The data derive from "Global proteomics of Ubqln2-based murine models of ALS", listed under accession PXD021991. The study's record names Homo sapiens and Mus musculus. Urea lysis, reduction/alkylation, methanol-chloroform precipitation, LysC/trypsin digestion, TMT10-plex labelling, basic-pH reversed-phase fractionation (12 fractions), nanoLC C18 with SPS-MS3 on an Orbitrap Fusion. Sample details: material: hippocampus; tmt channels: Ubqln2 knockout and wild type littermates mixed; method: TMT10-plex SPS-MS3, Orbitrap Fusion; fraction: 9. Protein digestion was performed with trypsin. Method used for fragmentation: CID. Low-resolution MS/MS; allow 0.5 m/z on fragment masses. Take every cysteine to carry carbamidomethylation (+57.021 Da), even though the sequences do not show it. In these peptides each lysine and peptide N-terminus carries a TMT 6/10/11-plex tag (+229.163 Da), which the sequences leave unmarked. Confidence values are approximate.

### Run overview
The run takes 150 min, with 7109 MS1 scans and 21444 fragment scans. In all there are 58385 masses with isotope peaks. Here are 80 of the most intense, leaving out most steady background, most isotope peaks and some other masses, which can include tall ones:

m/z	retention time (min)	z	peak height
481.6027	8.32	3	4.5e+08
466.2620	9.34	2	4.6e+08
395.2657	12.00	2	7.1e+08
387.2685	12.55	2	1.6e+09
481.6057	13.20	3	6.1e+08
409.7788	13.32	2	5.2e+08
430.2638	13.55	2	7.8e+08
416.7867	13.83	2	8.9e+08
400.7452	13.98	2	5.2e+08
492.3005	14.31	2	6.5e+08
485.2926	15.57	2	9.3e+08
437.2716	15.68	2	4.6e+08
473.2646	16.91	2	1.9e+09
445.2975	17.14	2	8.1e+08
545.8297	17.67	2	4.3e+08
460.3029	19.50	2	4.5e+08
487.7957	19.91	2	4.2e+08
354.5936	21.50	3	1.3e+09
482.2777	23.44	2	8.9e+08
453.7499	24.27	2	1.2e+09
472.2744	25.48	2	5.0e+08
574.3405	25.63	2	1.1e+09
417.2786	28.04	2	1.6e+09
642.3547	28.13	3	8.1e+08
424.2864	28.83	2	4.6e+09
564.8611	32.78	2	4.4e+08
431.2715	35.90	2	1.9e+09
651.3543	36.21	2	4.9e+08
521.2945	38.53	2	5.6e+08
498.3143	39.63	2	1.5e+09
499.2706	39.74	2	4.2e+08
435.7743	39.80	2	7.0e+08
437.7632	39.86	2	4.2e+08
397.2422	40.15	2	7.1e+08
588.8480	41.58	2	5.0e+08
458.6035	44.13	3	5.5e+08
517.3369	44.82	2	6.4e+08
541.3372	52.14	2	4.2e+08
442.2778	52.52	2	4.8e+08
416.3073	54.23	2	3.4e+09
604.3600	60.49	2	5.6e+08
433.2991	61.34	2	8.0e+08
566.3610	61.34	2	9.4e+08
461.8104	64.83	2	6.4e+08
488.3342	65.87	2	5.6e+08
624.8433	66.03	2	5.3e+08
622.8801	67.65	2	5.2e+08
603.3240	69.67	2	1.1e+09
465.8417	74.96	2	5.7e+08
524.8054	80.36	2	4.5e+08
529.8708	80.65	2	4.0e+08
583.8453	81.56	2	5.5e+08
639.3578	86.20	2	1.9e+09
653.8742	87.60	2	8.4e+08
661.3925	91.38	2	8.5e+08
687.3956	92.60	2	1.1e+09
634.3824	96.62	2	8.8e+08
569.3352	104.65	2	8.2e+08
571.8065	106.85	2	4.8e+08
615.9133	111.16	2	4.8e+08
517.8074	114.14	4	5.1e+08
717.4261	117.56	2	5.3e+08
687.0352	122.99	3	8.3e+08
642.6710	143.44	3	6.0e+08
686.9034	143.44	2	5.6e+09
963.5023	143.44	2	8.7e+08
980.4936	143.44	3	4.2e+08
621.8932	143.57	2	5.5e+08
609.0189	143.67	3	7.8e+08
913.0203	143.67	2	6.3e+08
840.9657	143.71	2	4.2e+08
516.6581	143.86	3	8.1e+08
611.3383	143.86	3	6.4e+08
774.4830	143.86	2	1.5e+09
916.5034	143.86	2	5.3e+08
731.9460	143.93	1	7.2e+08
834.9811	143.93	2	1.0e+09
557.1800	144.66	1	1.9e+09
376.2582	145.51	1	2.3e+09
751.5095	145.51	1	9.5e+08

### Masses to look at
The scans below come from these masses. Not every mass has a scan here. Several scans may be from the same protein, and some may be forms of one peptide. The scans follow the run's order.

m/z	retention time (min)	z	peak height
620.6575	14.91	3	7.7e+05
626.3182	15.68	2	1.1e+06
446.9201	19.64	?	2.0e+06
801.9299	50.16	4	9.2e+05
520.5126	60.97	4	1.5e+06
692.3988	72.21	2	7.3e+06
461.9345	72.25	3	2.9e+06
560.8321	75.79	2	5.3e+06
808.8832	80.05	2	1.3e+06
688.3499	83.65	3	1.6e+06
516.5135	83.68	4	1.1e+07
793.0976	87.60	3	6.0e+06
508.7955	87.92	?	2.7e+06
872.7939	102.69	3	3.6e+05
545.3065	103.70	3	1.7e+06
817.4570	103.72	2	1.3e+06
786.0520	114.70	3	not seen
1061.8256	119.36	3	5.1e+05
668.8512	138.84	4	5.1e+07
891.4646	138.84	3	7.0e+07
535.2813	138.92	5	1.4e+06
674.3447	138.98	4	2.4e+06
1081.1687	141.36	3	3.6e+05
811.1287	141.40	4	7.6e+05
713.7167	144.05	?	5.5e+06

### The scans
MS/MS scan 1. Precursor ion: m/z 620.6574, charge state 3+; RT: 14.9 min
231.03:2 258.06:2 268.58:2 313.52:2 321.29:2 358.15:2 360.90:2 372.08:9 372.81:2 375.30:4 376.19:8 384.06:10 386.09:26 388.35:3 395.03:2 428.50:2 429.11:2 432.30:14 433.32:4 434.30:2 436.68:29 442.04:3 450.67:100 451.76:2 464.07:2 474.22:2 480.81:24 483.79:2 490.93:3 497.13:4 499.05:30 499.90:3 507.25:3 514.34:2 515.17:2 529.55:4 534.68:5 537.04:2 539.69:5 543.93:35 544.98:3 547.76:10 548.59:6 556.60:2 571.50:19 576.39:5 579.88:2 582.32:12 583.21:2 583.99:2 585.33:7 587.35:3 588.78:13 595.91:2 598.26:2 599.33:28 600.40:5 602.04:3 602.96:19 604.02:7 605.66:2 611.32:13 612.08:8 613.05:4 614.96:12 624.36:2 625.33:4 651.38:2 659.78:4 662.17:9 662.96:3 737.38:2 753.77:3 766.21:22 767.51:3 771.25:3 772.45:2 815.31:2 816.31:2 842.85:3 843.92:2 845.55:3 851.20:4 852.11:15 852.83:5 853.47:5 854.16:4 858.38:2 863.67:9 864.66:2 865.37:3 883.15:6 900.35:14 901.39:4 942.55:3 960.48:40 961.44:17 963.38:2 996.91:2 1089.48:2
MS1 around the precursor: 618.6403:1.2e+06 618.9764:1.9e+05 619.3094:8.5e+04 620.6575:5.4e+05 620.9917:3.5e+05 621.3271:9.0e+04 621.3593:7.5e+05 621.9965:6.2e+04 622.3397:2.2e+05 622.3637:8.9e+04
Assignment: QRQEEPPPGPQRPD, high
Protein: Telomerase RNA component interacting RNase (Trir, Q9D735)
Fragment assignments:
- y2, 231.03
- b1, 358.15
- y7++, 384.06
- b4++, 386.09
- y8++, 432.30
- b5++, 450.67
- y9++, 480.81
- b6++, 499.05
- b2, 514.34
- y4, 515.17
- b12+++, 543.93
- b7++, 547.76
- y7, 766.21
- b4, 771.25
- b5, 900.35
- b5 M+1, 901.39
- y9, 960.48
- y9 M+1, 961.44
- y10, 1089.48

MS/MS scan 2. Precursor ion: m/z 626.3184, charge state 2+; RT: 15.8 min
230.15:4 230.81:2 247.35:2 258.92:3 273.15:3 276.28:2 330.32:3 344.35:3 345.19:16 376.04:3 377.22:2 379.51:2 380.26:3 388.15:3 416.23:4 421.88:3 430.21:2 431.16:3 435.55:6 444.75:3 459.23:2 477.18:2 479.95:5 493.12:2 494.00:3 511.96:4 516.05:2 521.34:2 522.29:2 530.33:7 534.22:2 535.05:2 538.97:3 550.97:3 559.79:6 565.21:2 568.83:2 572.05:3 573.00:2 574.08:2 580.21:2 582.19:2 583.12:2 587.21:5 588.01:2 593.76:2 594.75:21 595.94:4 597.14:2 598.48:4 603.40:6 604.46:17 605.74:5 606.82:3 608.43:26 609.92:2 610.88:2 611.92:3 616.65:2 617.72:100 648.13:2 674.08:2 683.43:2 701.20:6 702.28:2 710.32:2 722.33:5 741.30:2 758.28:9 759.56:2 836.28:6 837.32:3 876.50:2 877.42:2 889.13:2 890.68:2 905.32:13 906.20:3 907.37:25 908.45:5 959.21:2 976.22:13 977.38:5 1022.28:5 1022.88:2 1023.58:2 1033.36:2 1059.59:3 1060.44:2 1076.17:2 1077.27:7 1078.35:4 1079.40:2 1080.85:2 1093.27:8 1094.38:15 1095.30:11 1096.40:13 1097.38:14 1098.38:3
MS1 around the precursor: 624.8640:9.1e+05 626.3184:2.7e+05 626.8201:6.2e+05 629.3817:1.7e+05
Assignment: DANGNGFATR, high
Protein: 40S ribosomal protein S4 (Rps4l, Q3V1Z5)
Fragment assignments:
- b1, 345.19
- a2, 388.15
- b2, 416.23
- b3, 530.33
- b4, 587.21
- b4 M+1, 588.01
- precursor-H2O++, 617.72
- b5, 701.20
- b5 M+1, 702.28
- y7, 722.33
- b6, 758.28
- y8, 836.28
- y8 M+1, 837.32
- b7, 905.32
- b7 M+1, 906.20
- y9, 907.37
- y9 M+1, 908.45
- b8, 976.22
- b8 M+1, 977.38

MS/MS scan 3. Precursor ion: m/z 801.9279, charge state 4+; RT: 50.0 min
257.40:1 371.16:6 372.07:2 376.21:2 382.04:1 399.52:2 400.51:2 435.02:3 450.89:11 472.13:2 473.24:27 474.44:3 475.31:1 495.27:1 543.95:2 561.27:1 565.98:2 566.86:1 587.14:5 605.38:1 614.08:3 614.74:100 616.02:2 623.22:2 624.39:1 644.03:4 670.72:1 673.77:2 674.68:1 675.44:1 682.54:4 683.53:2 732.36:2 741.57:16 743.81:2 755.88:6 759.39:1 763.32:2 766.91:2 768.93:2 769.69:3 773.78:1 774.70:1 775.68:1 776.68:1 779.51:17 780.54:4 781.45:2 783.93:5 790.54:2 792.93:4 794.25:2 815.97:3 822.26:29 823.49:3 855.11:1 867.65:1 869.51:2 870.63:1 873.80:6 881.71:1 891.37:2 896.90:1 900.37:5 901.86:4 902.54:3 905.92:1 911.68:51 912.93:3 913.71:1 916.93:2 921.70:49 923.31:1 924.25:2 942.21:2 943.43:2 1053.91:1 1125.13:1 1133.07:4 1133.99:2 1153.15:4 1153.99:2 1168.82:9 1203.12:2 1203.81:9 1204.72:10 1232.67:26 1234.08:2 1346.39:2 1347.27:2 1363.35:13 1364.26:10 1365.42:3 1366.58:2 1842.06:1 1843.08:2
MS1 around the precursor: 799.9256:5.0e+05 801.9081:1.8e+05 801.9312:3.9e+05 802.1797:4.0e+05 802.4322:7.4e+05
Against scan 1, the neutral mass is about 1344.73 Da heavier. The peaks in common include that scan's b5 and b5++. Shifted by that mass, divided by the ion's charge: that scan's y9++ to 1153.15 (y22++ here).
Assignment: QRQEEPPPGPQRPDPPASAAAGPGNPK, high
Protein: Telomerase RNA component interacting RNase (Trir, Q9D735)
Fragment assignments:
- y5++, 371.16
- y1, 376.21
- y6++, 399.52
- y7++, 435.02
- b5++, 450.89
- y2, 473.24
- y2 M+1, 474.44
- y3, 587.14
- b14+++, 614.74
- y13++, 682.54
- y5, 741.57
- b20+++ or y15-H2O++, 779.51
- b22+++, 822.26
- y7, 869.51
- y7 M+1, 870.63
- b5, 900.37
- b25+++, 911.68
- b14++, 921.70
- b19++, 1133.07
- y22++, 1153.15
- b20++, 1168.82
- b21++, 1203.81
- b22++, 1232.67
- y13, 1363.35
- y13 M+1, 1364.26

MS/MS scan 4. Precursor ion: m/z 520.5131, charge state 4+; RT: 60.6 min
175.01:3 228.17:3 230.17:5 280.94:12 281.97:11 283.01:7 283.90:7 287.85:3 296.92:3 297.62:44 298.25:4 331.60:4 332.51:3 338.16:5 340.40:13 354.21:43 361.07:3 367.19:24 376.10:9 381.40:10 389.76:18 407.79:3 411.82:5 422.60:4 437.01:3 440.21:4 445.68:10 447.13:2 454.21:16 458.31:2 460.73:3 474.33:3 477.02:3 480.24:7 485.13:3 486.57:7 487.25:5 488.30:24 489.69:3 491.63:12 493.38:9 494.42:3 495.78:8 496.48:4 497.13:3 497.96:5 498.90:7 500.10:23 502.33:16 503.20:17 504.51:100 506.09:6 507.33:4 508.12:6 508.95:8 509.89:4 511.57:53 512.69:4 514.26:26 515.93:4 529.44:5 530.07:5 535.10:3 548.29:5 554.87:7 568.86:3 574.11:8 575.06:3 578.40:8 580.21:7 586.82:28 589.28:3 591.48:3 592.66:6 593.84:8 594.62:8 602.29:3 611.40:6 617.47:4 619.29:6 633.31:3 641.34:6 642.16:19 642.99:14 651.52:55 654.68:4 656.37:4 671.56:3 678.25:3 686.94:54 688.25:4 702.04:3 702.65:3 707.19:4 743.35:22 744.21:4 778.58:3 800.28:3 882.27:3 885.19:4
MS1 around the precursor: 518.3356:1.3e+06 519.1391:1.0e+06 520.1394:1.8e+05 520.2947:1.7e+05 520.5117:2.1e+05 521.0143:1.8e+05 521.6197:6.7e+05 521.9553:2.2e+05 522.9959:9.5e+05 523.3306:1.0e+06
Assignment: HLNLAENSSYM(ox)HVYR, high
Protein: Protein kinase C and casein kinase substrate in neurons protein 1 (Pacsin1, Q61644)
Fragment assignments:
- b3++, 297.62
- y2, 338.16
- b4++, 354.21
- b1, 367.19
- b5++, 389.76
- b6++, 454.21
- b2, 480.24
- b7-H2O++, 502.33
- b7++, 511.57
- y9++, 586.82
- y10++, 651.52
- y11++, 686.94
- y12++, 743.35
- b5, 778.58

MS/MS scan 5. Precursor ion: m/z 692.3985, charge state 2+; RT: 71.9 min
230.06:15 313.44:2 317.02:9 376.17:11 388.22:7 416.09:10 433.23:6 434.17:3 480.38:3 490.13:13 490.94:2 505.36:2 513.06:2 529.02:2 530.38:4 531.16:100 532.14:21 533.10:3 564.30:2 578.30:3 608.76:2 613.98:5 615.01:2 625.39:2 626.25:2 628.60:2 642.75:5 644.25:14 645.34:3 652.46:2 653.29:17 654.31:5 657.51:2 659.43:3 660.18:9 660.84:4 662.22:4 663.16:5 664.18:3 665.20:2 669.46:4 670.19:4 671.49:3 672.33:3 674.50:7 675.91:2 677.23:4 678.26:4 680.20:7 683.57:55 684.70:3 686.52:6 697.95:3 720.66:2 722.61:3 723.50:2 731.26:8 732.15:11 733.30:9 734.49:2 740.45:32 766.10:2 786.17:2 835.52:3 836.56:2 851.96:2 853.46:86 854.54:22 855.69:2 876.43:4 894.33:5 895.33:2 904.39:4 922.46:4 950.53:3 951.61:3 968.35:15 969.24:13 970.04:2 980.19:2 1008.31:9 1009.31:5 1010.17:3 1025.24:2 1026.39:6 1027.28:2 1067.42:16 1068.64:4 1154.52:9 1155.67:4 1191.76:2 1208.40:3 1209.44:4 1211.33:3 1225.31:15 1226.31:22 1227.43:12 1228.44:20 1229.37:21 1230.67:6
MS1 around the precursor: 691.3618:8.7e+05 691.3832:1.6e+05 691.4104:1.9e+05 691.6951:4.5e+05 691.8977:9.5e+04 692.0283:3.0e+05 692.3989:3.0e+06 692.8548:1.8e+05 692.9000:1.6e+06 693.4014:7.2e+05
Assignment: SVDLSYNK, high
Protein: Leucine-rich repeat transmembrane neuronal protein 1 (Lrrtm1, Q8K377)
Fragment assignments:
- b1, 317.02
- y1, 376.17
- a2, 388.22
- b2, 416.09
- y2, 490.13
- y2 M+1, 490.94
- b3-H2O, 513.06
- b3, 531.16
- b3 M+1, 532.14
- b4-H2O, 626.25
- b4, 644.25
- b4 M+1, 645.34
- y3, 653.29
- y3 M+1, 654.31
- precursor-H2O++, 683.57
- b5, 731.26
- y4, 740.45
- y5, 853.46
- y5 M+1, 854.54
- b6, 894.33
- b6 M+1, 895.33
- y6, 968.35
- b7, 1008.31
- b7 M+1, 1009.31
- y7, 1067.42

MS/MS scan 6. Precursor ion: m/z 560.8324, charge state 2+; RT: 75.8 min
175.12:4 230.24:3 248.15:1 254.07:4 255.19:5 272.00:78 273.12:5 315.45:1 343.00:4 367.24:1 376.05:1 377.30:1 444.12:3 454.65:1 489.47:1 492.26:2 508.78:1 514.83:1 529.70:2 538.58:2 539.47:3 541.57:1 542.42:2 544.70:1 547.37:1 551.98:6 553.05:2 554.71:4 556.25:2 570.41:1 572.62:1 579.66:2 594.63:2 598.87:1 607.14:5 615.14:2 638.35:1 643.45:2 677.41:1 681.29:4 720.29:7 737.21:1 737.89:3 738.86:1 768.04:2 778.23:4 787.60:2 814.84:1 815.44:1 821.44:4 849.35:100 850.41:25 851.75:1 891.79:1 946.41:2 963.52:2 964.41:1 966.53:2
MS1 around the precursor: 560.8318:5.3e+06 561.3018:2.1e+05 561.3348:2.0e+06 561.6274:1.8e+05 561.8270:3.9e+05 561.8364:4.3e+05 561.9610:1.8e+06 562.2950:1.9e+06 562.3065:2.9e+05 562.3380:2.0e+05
Assignment: LTYIEPR, high
Protein: Leucine-rich repeat transmembrane neuronal protein 1 (Lrrtm1, Q8K377)
Fragment assignments:
- y1, 175.12
- y2-H2O, 254.07
- y2, 272.00
- b1, 343.00
- b2, 444.12
- b3, 607.14
- b4, 720.29
- y6, 778.23
- a5, 821.44
- b5, 849.35
- b5 M+1, 850.41
- b6, 946.41

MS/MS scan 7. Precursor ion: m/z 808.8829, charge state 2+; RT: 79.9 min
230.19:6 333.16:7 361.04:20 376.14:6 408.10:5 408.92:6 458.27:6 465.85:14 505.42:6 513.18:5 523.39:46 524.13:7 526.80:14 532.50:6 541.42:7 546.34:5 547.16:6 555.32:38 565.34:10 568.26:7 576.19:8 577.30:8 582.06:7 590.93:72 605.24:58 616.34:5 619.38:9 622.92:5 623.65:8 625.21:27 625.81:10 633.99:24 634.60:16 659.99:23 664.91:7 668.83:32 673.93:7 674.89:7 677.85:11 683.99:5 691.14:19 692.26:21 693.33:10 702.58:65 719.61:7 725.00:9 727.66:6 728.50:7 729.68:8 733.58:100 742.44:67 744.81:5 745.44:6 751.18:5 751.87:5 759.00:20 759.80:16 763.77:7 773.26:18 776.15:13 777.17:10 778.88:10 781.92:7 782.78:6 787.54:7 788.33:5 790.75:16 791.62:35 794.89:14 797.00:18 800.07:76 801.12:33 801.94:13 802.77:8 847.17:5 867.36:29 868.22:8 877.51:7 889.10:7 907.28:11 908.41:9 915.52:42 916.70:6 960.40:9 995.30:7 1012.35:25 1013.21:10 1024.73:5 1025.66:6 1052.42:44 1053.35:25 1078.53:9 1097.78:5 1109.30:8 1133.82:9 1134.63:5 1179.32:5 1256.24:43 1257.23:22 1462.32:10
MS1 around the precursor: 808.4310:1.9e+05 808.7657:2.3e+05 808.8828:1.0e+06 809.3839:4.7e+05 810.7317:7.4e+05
Assignment: MPFPVNHGASSED, high
Protein: Ubiquitin carboxyl-terminal hydrolase isozyme L1 (Uchl1, Q9R0P9)
Fragment assignments:
- a1, 333.16
- b1, 361.04
- b7++, 526.80
- y6-H2O, 547.16
- b8++, 555.32
- y6, 565.34
- b9++, 590.93
- b3, 605.24
- b11++, 677.85
- b4 or y7, 702.58
- b12++, 742.44
- a5, 773.26
- precursor-H2O++, 800.07
- b6 or y9, 915.52
- y10-NH3, 995.30
- y10, 1012.35
- y10 M+1, 1013.21
- b7, 1052.42
- b7 M+1, 1053.35
- b8, 1109.30
- y12, 1256.24
- y12 M+1, 1257.23

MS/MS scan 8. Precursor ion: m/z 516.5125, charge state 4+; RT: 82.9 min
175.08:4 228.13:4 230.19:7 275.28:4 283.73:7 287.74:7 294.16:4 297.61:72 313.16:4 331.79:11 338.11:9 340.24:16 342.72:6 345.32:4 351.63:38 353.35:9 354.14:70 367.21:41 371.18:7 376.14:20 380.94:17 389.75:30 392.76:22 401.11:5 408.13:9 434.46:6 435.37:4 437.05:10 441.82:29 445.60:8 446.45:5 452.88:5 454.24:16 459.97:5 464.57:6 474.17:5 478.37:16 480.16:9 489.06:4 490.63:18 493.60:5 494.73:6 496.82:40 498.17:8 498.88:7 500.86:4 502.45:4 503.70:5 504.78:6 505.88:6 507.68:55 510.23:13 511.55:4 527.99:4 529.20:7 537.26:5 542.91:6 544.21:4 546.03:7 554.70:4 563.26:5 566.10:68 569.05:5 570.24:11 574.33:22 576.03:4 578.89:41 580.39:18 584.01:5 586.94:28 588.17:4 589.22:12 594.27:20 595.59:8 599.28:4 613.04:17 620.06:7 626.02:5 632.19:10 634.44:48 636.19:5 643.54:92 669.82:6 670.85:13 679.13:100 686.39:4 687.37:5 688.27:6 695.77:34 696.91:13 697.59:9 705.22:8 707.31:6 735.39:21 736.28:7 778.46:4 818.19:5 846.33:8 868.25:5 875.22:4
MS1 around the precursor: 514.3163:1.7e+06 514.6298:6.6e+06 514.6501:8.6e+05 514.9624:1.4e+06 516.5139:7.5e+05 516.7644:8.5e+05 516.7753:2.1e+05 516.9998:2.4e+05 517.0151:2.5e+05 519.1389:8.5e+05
Against scan 4, the neutral mass is about 16.00 Da lighter. The peaks in common include that scan's b1, b2, b3++, b4++, b5, b5++, b6++ and y2. Moved by the same mass, divided by the ion's charge: scan 4's y9++ to 578.89, y10++ to 643.54, y11++ to 679.13, y12++ to 735.39.
Assignment: HLNLAENSSYMHVYR, high
Protein: Protein kinase C and casein kinase substrate in neurons protein 1 (Pacsin1, Q61644)
Fragment assignments:
- y1, 175.08
- b3++, 297.61
- y2, 338.11
- y5++, 353.35
- b4++, 354.14
- b1, 367.21
- b5++, 389.75
- y3, 437.05
- b6++, 454.24
- y7++, 478.37
- b2, 480.16
- y4, 574.33
- y9++, 578.89
- b3, 594.27
- y10++, 643.54
- y11++, 679.13
- y12++, 735.39
- b5, 778.46

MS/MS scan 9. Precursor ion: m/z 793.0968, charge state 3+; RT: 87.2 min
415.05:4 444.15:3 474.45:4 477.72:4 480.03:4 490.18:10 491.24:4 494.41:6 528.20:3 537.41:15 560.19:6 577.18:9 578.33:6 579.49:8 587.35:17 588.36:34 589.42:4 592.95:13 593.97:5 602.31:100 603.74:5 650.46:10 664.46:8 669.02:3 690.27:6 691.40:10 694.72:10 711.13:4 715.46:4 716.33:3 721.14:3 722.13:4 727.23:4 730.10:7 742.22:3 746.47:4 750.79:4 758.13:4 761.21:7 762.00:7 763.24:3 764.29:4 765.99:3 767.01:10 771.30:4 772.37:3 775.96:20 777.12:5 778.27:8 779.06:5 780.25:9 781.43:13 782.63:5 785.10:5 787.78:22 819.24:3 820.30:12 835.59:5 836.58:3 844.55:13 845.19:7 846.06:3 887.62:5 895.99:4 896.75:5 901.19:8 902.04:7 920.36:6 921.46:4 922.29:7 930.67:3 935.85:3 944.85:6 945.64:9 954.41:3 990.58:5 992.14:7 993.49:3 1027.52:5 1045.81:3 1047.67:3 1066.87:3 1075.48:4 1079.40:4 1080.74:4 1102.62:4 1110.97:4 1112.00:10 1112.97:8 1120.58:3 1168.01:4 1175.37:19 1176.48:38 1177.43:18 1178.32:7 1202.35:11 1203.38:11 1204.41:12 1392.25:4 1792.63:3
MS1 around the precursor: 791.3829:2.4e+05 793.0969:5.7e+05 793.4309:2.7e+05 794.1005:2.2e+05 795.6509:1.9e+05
Assignment: KPGSSASEPSATELSPAFR, high
Protein: Proline rich 36 (Prr36, E9PV26)
Fragment assignments:
- y4, 490.18
- y4 M+1, 491.24
- b7++, 537.41
- y5-NH3, 560.19
- y5, 577.18
- b1, 587.35
- y11++, 588.36
- b8++, 602.31
- b9++, 650.46
- y6, 690.27
- b12++, 780.25
- b13++, 844.55
- y18++, 895.99
- b14++, 901.19
- y8, 920.36
- y8 M+1, 921.46
- y11, 1175.37

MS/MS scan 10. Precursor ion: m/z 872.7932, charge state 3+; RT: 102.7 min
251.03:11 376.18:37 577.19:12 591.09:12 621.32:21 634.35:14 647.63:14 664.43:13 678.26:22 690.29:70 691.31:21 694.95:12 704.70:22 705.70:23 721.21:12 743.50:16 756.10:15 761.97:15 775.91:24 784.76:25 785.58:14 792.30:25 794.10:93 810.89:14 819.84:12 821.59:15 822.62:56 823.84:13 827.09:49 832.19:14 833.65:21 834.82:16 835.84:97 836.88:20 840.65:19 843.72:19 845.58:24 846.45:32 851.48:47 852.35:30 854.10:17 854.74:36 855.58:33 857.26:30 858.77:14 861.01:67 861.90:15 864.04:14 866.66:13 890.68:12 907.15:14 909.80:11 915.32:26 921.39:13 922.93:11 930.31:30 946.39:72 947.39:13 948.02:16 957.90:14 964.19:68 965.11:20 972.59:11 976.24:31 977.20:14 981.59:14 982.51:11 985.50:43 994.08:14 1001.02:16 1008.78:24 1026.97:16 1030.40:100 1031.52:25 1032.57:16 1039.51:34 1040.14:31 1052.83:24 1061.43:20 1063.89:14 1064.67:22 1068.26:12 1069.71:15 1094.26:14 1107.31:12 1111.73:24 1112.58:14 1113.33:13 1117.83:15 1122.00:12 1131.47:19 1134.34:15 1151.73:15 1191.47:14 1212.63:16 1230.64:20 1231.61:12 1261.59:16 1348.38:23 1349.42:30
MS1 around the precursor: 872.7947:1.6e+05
Assignment: SIFIPQDTHSAEDGNQGTIK, high
Protein: Mitogen-activated protein kinase kinase kinase kinase 3 (Map4k3, Q99JP0)
Fragment assignments:
- y1, 376.18
- b3, 577.19
- b10++, 678.26
- b4, 690.29
- b4 M+1, 691.31
- y12++, 743.50
- y13++, 794.10
- b13++, 835.84
- y14++, 851.48
- precursor-H2O+++, 866.66
- y15++ or b6, 915.32
- b15++, 921.39
- y7, 946.39
- y7 M+1, 947.39
- y16++, 964.19
- b16++, 985.50
- b7, 1030.40
- b7 M+1, 1031.52
- y8, 1061.43
- b18++, 1064.67
- b8, 1131.47
- y10, 1261.59

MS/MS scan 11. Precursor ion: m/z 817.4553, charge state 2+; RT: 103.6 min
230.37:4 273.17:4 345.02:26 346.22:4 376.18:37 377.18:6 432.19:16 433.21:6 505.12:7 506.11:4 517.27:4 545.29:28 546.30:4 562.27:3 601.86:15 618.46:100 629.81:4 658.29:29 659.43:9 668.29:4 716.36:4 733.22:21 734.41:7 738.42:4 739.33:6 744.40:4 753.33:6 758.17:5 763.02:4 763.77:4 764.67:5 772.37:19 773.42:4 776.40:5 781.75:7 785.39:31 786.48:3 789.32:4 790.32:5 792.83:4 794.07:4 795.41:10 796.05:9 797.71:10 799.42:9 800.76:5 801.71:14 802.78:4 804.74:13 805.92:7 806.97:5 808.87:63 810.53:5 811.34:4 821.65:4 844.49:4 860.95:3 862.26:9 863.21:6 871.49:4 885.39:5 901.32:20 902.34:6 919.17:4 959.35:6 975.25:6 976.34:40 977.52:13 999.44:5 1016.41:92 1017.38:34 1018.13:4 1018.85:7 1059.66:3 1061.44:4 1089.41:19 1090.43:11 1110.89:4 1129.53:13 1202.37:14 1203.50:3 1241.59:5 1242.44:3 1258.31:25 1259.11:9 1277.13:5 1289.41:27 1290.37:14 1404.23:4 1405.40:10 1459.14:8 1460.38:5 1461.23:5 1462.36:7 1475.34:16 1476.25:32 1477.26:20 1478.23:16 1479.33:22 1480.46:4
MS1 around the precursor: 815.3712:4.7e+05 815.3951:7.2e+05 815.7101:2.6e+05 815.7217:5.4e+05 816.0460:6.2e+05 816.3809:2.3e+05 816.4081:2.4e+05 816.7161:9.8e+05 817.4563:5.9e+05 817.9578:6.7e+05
Assignment: N(deam)SLLNEDLEK, high
Protein: Protein kinase C and casein kinase substrate in neurons protein 1 (Pacsin1, Q61644)
Fragment assignments:
- b1, 345.02
- y1, 376.18
- y1 M+1, 377.18
- b2, 432.19
- b2 M+1, 433.21
- y2, 505.12
- a3, 517.27
- b3 or y7++, 545.29
- y8++, 601.86
- y3, 618.46
- b4, 658.29
- b4 M+1, 659.43
- y4, 733.22
- y4 M+1, 734.41
- b5, 772.37
- b5 M+1, 773.42
- y5, 862.26
- y5 M+1, 863.21
- b6, 901.32
- b6 M+1, 902.34
- y6-NH3, 959.35
- y6, 976.34
- y6 M+1, 977.52
- b7-NH3, 999.44
- b7, 1016.41
- b7 M+1, 1017.38
- y7, 1089.41
- y7 M+1, 1090.43
- b8, 1129.53
- y8, 1202.37
- y8 M+1, 1203.50
- b9-NH3, 1241.59
- b9-NH3 M+1, 1242.44
- b9, 1258.31
- b9 M+1, 1259.11
- y9, 1289.41
- y9 M+1, 1290.37

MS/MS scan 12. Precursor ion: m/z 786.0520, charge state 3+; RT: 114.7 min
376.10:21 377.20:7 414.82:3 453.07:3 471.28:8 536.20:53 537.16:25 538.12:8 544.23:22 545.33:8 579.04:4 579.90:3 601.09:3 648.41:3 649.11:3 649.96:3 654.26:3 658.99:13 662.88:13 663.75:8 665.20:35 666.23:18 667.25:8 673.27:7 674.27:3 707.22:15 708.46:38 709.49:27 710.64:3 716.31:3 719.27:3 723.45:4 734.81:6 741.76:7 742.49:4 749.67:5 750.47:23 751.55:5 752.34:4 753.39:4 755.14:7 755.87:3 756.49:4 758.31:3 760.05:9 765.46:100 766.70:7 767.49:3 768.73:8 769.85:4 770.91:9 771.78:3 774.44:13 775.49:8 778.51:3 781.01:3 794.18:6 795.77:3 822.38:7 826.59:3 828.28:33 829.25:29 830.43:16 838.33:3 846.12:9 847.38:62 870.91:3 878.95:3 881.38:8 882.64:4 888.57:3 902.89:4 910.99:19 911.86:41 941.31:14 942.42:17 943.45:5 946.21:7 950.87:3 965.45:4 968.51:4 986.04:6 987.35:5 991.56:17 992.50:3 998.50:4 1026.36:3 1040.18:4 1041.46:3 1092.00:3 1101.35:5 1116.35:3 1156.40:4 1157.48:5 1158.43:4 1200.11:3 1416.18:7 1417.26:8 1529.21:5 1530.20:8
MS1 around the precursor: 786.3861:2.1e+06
Assignment: NTVYSSSGMCVLYECK, high
Protein: Protein kinase C-binding protein NELL2 (Nell2, Q61220)
Fragment assignments:
- y1, 376.10
- y1 M+1, 377.20
- y2, 536.20
- y2 M+1, 537.16
- b3, 544.23
- b3 M+1, 545.33
- b10++, 658.99
- y3, 665.20
- b4, 707.22
- b11++, 708.46
- y4, 828.28
- b13++, 846.12
- b6, 881.38
- b14++, 910.99
- y5, 941.31
- b9, 1156.40

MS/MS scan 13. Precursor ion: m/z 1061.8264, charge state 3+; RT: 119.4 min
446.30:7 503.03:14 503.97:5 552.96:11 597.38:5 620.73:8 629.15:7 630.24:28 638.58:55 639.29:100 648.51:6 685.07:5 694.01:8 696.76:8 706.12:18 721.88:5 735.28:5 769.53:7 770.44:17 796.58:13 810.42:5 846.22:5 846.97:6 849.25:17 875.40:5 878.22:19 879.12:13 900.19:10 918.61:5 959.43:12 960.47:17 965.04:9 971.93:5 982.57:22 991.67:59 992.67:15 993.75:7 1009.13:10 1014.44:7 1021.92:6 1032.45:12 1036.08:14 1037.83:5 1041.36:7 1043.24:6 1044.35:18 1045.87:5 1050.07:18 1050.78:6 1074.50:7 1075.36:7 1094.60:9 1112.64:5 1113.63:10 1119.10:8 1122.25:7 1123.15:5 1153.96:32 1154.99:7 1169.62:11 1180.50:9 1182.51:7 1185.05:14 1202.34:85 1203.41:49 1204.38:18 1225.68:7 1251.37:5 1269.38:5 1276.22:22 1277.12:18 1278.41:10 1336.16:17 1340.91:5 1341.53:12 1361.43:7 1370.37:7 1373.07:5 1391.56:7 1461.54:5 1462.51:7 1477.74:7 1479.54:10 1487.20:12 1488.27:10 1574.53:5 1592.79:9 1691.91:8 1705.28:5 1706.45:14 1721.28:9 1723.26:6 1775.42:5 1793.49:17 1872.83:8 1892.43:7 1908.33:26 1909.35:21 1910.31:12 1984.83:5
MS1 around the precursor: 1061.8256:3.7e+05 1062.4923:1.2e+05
Assignment: VSVDSELDQPSTSMSDPGPFGSSGSGPSSR, fairly high
Protein: Rab11 family-interacting protein 5 (Rab11fip5, Q6ZQ33)
Fragment assignments:
- y5, 503.03
- y5 M+1, 503.97
- y7-H2O, 629.15
- b4, 630.24
- y14++, 639.29
- y15++, 696.76
- b6, 846.22
- y18++, 849.25
- y10, 878.22
- y10 M+1, 879.12
- b7, 959.43
- y21++, 991.67
- b8, 1074.50
- y12, 1122.25
- y12 M+1, 1123.15
- b20++, 1153.96
- y24++, 1169.62
- b9, 1202.34
- b9 M+1, 1203.41
- y14, 1276.22
- y14 M+1, 1277.12
- b25++, 1341.53
- y15, 1391.56
- b13, 1574.53

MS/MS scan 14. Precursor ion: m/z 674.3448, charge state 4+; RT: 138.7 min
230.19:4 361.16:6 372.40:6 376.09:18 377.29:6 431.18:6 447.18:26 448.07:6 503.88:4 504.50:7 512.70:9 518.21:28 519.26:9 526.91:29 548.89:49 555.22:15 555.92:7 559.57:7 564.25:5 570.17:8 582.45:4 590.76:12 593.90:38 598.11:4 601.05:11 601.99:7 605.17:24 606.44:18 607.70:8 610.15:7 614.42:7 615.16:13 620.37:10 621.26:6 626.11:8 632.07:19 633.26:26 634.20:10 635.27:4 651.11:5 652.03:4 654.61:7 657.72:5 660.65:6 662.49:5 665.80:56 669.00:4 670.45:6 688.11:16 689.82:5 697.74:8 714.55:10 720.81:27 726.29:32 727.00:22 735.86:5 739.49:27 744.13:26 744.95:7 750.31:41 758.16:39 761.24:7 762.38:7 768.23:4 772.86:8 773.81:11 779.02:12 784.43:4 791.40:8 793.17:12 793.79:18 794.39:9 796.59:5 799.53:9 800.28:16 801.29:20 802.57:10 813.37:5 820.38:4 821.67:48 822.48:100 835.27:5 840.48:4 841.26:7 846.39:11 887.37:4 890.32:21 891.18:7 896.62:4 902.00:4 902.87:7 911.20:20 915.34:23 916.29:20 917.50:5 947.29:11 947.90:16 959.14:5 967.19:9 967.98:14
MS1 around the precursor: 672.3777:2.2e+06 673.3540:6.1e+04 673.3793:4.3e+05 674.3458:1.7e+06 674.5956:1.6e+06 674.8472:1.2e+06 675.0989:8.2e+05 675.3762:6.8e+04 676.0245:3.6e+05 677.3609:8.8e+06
Assignment: not identified

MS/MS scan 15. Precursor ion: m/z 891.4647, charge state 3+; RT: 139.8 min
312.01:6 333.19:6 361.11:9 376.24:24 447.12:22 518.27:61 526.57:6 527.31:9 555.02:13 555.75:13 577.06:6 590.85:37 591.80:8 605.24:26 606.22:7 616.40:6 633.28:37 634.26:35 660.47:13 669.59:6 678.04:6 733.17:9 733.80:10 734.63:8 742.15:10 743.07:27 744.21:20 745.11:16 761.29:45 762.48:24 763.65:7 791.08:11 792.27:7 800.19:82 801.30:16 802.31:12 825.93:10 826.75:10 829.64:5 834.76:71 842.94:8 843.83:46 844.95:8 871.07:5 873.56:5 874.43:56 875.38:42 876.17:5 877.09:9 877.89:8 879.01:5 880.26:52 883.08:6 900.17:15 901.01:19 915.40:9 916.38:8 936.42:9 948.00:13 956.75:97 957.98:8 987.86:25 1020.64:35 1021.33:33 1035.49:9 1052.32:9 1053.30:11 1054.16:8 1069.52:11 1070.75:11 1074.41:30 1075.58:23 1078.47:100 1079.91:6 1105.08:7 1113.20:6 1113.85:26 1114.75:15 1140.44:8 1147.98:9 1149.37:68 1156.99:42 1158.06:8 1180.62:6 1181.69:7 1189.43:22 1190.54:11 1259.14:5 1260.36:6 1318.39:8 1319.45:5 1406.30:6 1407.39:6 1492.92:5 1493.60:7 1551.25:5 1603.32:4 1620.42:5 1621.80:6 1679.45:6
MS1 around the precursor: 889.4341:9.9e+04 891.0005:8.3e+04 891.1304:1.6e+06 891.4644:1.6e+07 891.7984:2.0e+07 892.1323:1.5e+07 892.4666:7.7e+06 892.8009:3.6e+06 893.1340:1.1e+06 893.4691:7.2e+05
Compared with scan 7, the neutral mass is about 1055.62 Da heavier. Recurring here: that scan's b1, b3, b8++, b9++, b11++ and b12++.
Assignment: MPFPVNHGASSEDSLLQDAAK, high
Protein: Ubiquitin carboxyl-terminal hydrolase isozyme L1 (Uchl1, Q9R0P9)
Fragment assignments:
- a1, 333.19
- b1, 361.11
- y1, 376.24
- y2, 447.12
- y3, 518.27
- b8++, 555.75
- b9++, 590.85
- b3, 605.24
- b3 M+1, 606.22
- y4, 633.28
- b11++, 678.04
- b12-NH3++ or b12-H2O++, 733.80
- b12++, 742.15
- y5, 761.29
- y5 M+1, 762.48
- b13++, 800.19
- b14-H2O++ or b14-NH3++, 834.76
- b14++, 843.83
- y6, 874.43
- b15++, 900.17
- b6, 915.40
- y16++, 936.42
- b16++, 956.75
- b17++, 1020.64
- b7-NH3, 1035.49
- y8, 1074.41
- y8 M+1, 1075.58
- b18++, 1078.47
- b19++, 1113.85
- b20-NH3++ or b20-H2O++, 1140.44
- b20++, 1149.37
- y20++, 1156.99
- b9, 1180.62

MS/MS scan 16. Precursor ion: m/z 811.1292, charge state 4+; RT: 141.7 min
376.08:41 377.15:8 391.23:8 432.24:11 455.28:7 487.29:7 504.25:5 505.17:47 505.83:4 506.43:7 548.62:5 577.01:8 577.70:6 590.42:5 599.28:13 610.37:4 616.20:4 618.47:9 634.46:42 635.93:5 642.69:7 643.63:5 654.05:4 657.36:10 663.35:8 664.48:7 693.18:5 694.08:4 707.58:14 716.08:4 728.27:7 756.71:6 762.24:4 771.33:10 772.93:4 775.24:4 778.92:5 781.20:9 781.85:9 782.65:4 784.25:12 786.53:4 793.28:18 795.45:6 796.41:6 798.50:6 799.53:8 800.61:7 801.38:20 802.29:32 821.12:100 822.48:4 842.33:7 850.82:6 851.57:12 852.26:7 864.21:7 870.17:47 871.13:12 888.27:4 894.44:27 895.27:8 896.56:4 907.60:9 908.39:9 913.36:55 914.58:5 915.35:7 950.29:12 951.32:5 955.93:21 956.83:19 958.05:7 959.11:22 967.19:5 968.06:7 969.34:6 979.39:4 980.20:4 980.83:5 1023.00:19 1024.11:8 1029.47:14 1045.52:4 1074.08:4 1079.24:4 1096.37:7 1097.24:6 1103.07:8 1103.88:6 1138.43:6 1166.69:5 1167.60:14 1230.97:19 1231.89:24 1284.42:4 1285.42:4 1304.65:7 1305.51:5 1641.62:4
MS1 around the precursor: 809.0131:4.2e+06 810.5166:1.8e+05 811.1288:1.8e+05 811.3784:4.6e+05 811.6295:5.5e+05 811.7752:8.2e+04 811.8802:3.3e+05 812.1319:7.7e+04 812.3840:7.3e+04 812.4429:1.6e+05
Assignment: TTPQYM(ox)EGMEQVFEQCQQFEEK, fairly high; TTPQYMEGM(ox)EQVFEQCQQFEEK, very low
Protein: Protein kinase C and casein kinase substrate in neurons protein 1 (Pacsin1, Q61644)
Fragment assignments (top candidate):
- y1, 376.08
- y1 M+1, 377.15
- b2, 432.24
- y2-H2O, 487.29
- y2, 505.17
- y7++, 599.28
- y3, 634.46
- b4, 657.36
- b11++, 771.33
- y4, 781.20
- y10++, 801.38
- b5-H2O, 802.29
- b12++, 821.12
- y11++, 850.82
- b13++, 894.44
- b6-NH3 or b14-H2O++, 950.29
- b14++, 959.11
- y13++, 979.39
- b15++, 1023.00
- b7, 1096.37
- b16++, 1103.07
- b18++, 1230.97
- b9, 1284.42
- b9 M+1, 1285.42
- b19++, 1304.65

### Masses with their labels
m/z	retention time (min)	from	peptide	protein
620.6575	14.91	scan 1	QRQEEPPPGPQRPD	Trir
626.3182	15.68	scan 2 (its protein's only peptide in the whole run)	DANGNGFATR	Rps4l (rests on one peptide)
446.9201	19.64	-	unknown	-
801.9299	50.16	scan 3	QRQEEPPPGPQRPDPPASAAAGPGNPK	Trir
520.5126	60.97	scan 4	HLNLAENSSYM(ox)HVYR	Pacsin1
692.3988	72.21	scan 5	SVDLSYNK	Lrrtm1
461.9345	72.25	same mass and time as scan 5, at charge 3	SVDLSYNK	Lrrtm1
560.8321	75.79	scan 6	LTYIEPR	Lrrtm1
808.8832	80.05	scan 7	MPFPVNHGASSED	Uchl1
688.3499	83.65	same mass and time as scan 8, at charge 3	HLNLAENSSYMHVYR	Pacsin1
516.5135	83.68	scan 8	HLNLAENSSYMHVYR	Pacsin1
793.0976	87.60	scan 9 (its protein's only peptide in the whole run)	KPGSSASEPSATELSPAFR	Prr36 (rests on one peptide)
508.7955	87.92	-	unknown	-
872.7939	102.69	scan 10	SIFIPQDTHSAEDGNQGTIK	Map4k3
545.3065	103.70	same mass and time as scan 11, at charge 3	N(deam)SLLNEDLEK	Pacsin1
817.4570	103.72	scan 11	N(deam)SLLNEDLEK	Pacsin1
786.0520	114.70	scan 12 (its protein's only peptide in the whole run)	NTVYSSSGMCVLYECK	Nell2 (rests on one peptide)
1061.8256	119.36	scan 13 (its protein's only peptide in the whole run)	VSVDSELDQPSTSMSDPGPFGSSGSGPSSR	Rab11fip5 (rests on one peptide)
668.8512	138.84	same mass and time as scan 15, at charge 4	MPFPVNHGASSEDSLLQDAAK	Uchl1
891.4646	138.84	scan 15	MPFPVNHGASSEDSLLQDAAK	Uchl1
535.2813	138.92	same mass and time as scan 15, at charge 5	MPFPVNHGASSEDSLLQDAAK	Uchl1
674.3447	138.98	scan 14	unknown	-
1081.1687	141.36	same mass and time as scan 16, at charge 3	TTPQYM(ox)EGMEQVFEQCQQFEEK (site uncertain)	Pacsin1
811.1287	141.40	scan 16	TTPQYM(ox)EGMEQVFEQCQQFEEK (site uncertain)	Pacsin1
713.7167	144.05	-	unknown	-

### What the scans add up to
- Scans 1 and 3: 2 peptides of Telomerase RNA component interacting RNase (Trir, Q9D735). These scans cover residues 75-101 of its 173 residues.
- Scans 4, 8, 11 and 16: 3 peptides of Protein kinase C and casein kinase substrate in neurons protein 1 (Pacsin1, Q61644). These scans cover residues 100-109, 216-237 and 252-266 of its 441 residues.
- Scans 5 and 6: 2 peptides of Leucine-rich repeat transmembrane neuronal protein 1 (Lrrtm1, Q8K377). These scans cover residues 141-148 and 292-298 of its 522 residues.
- Scans 7 and 15: 2 peptides of Ubiquitin carboxyl-terminal hydrolase isozyme L1 (Uchl1, Q9R0P9). These scans cover residues 179-199 of its 223 residues.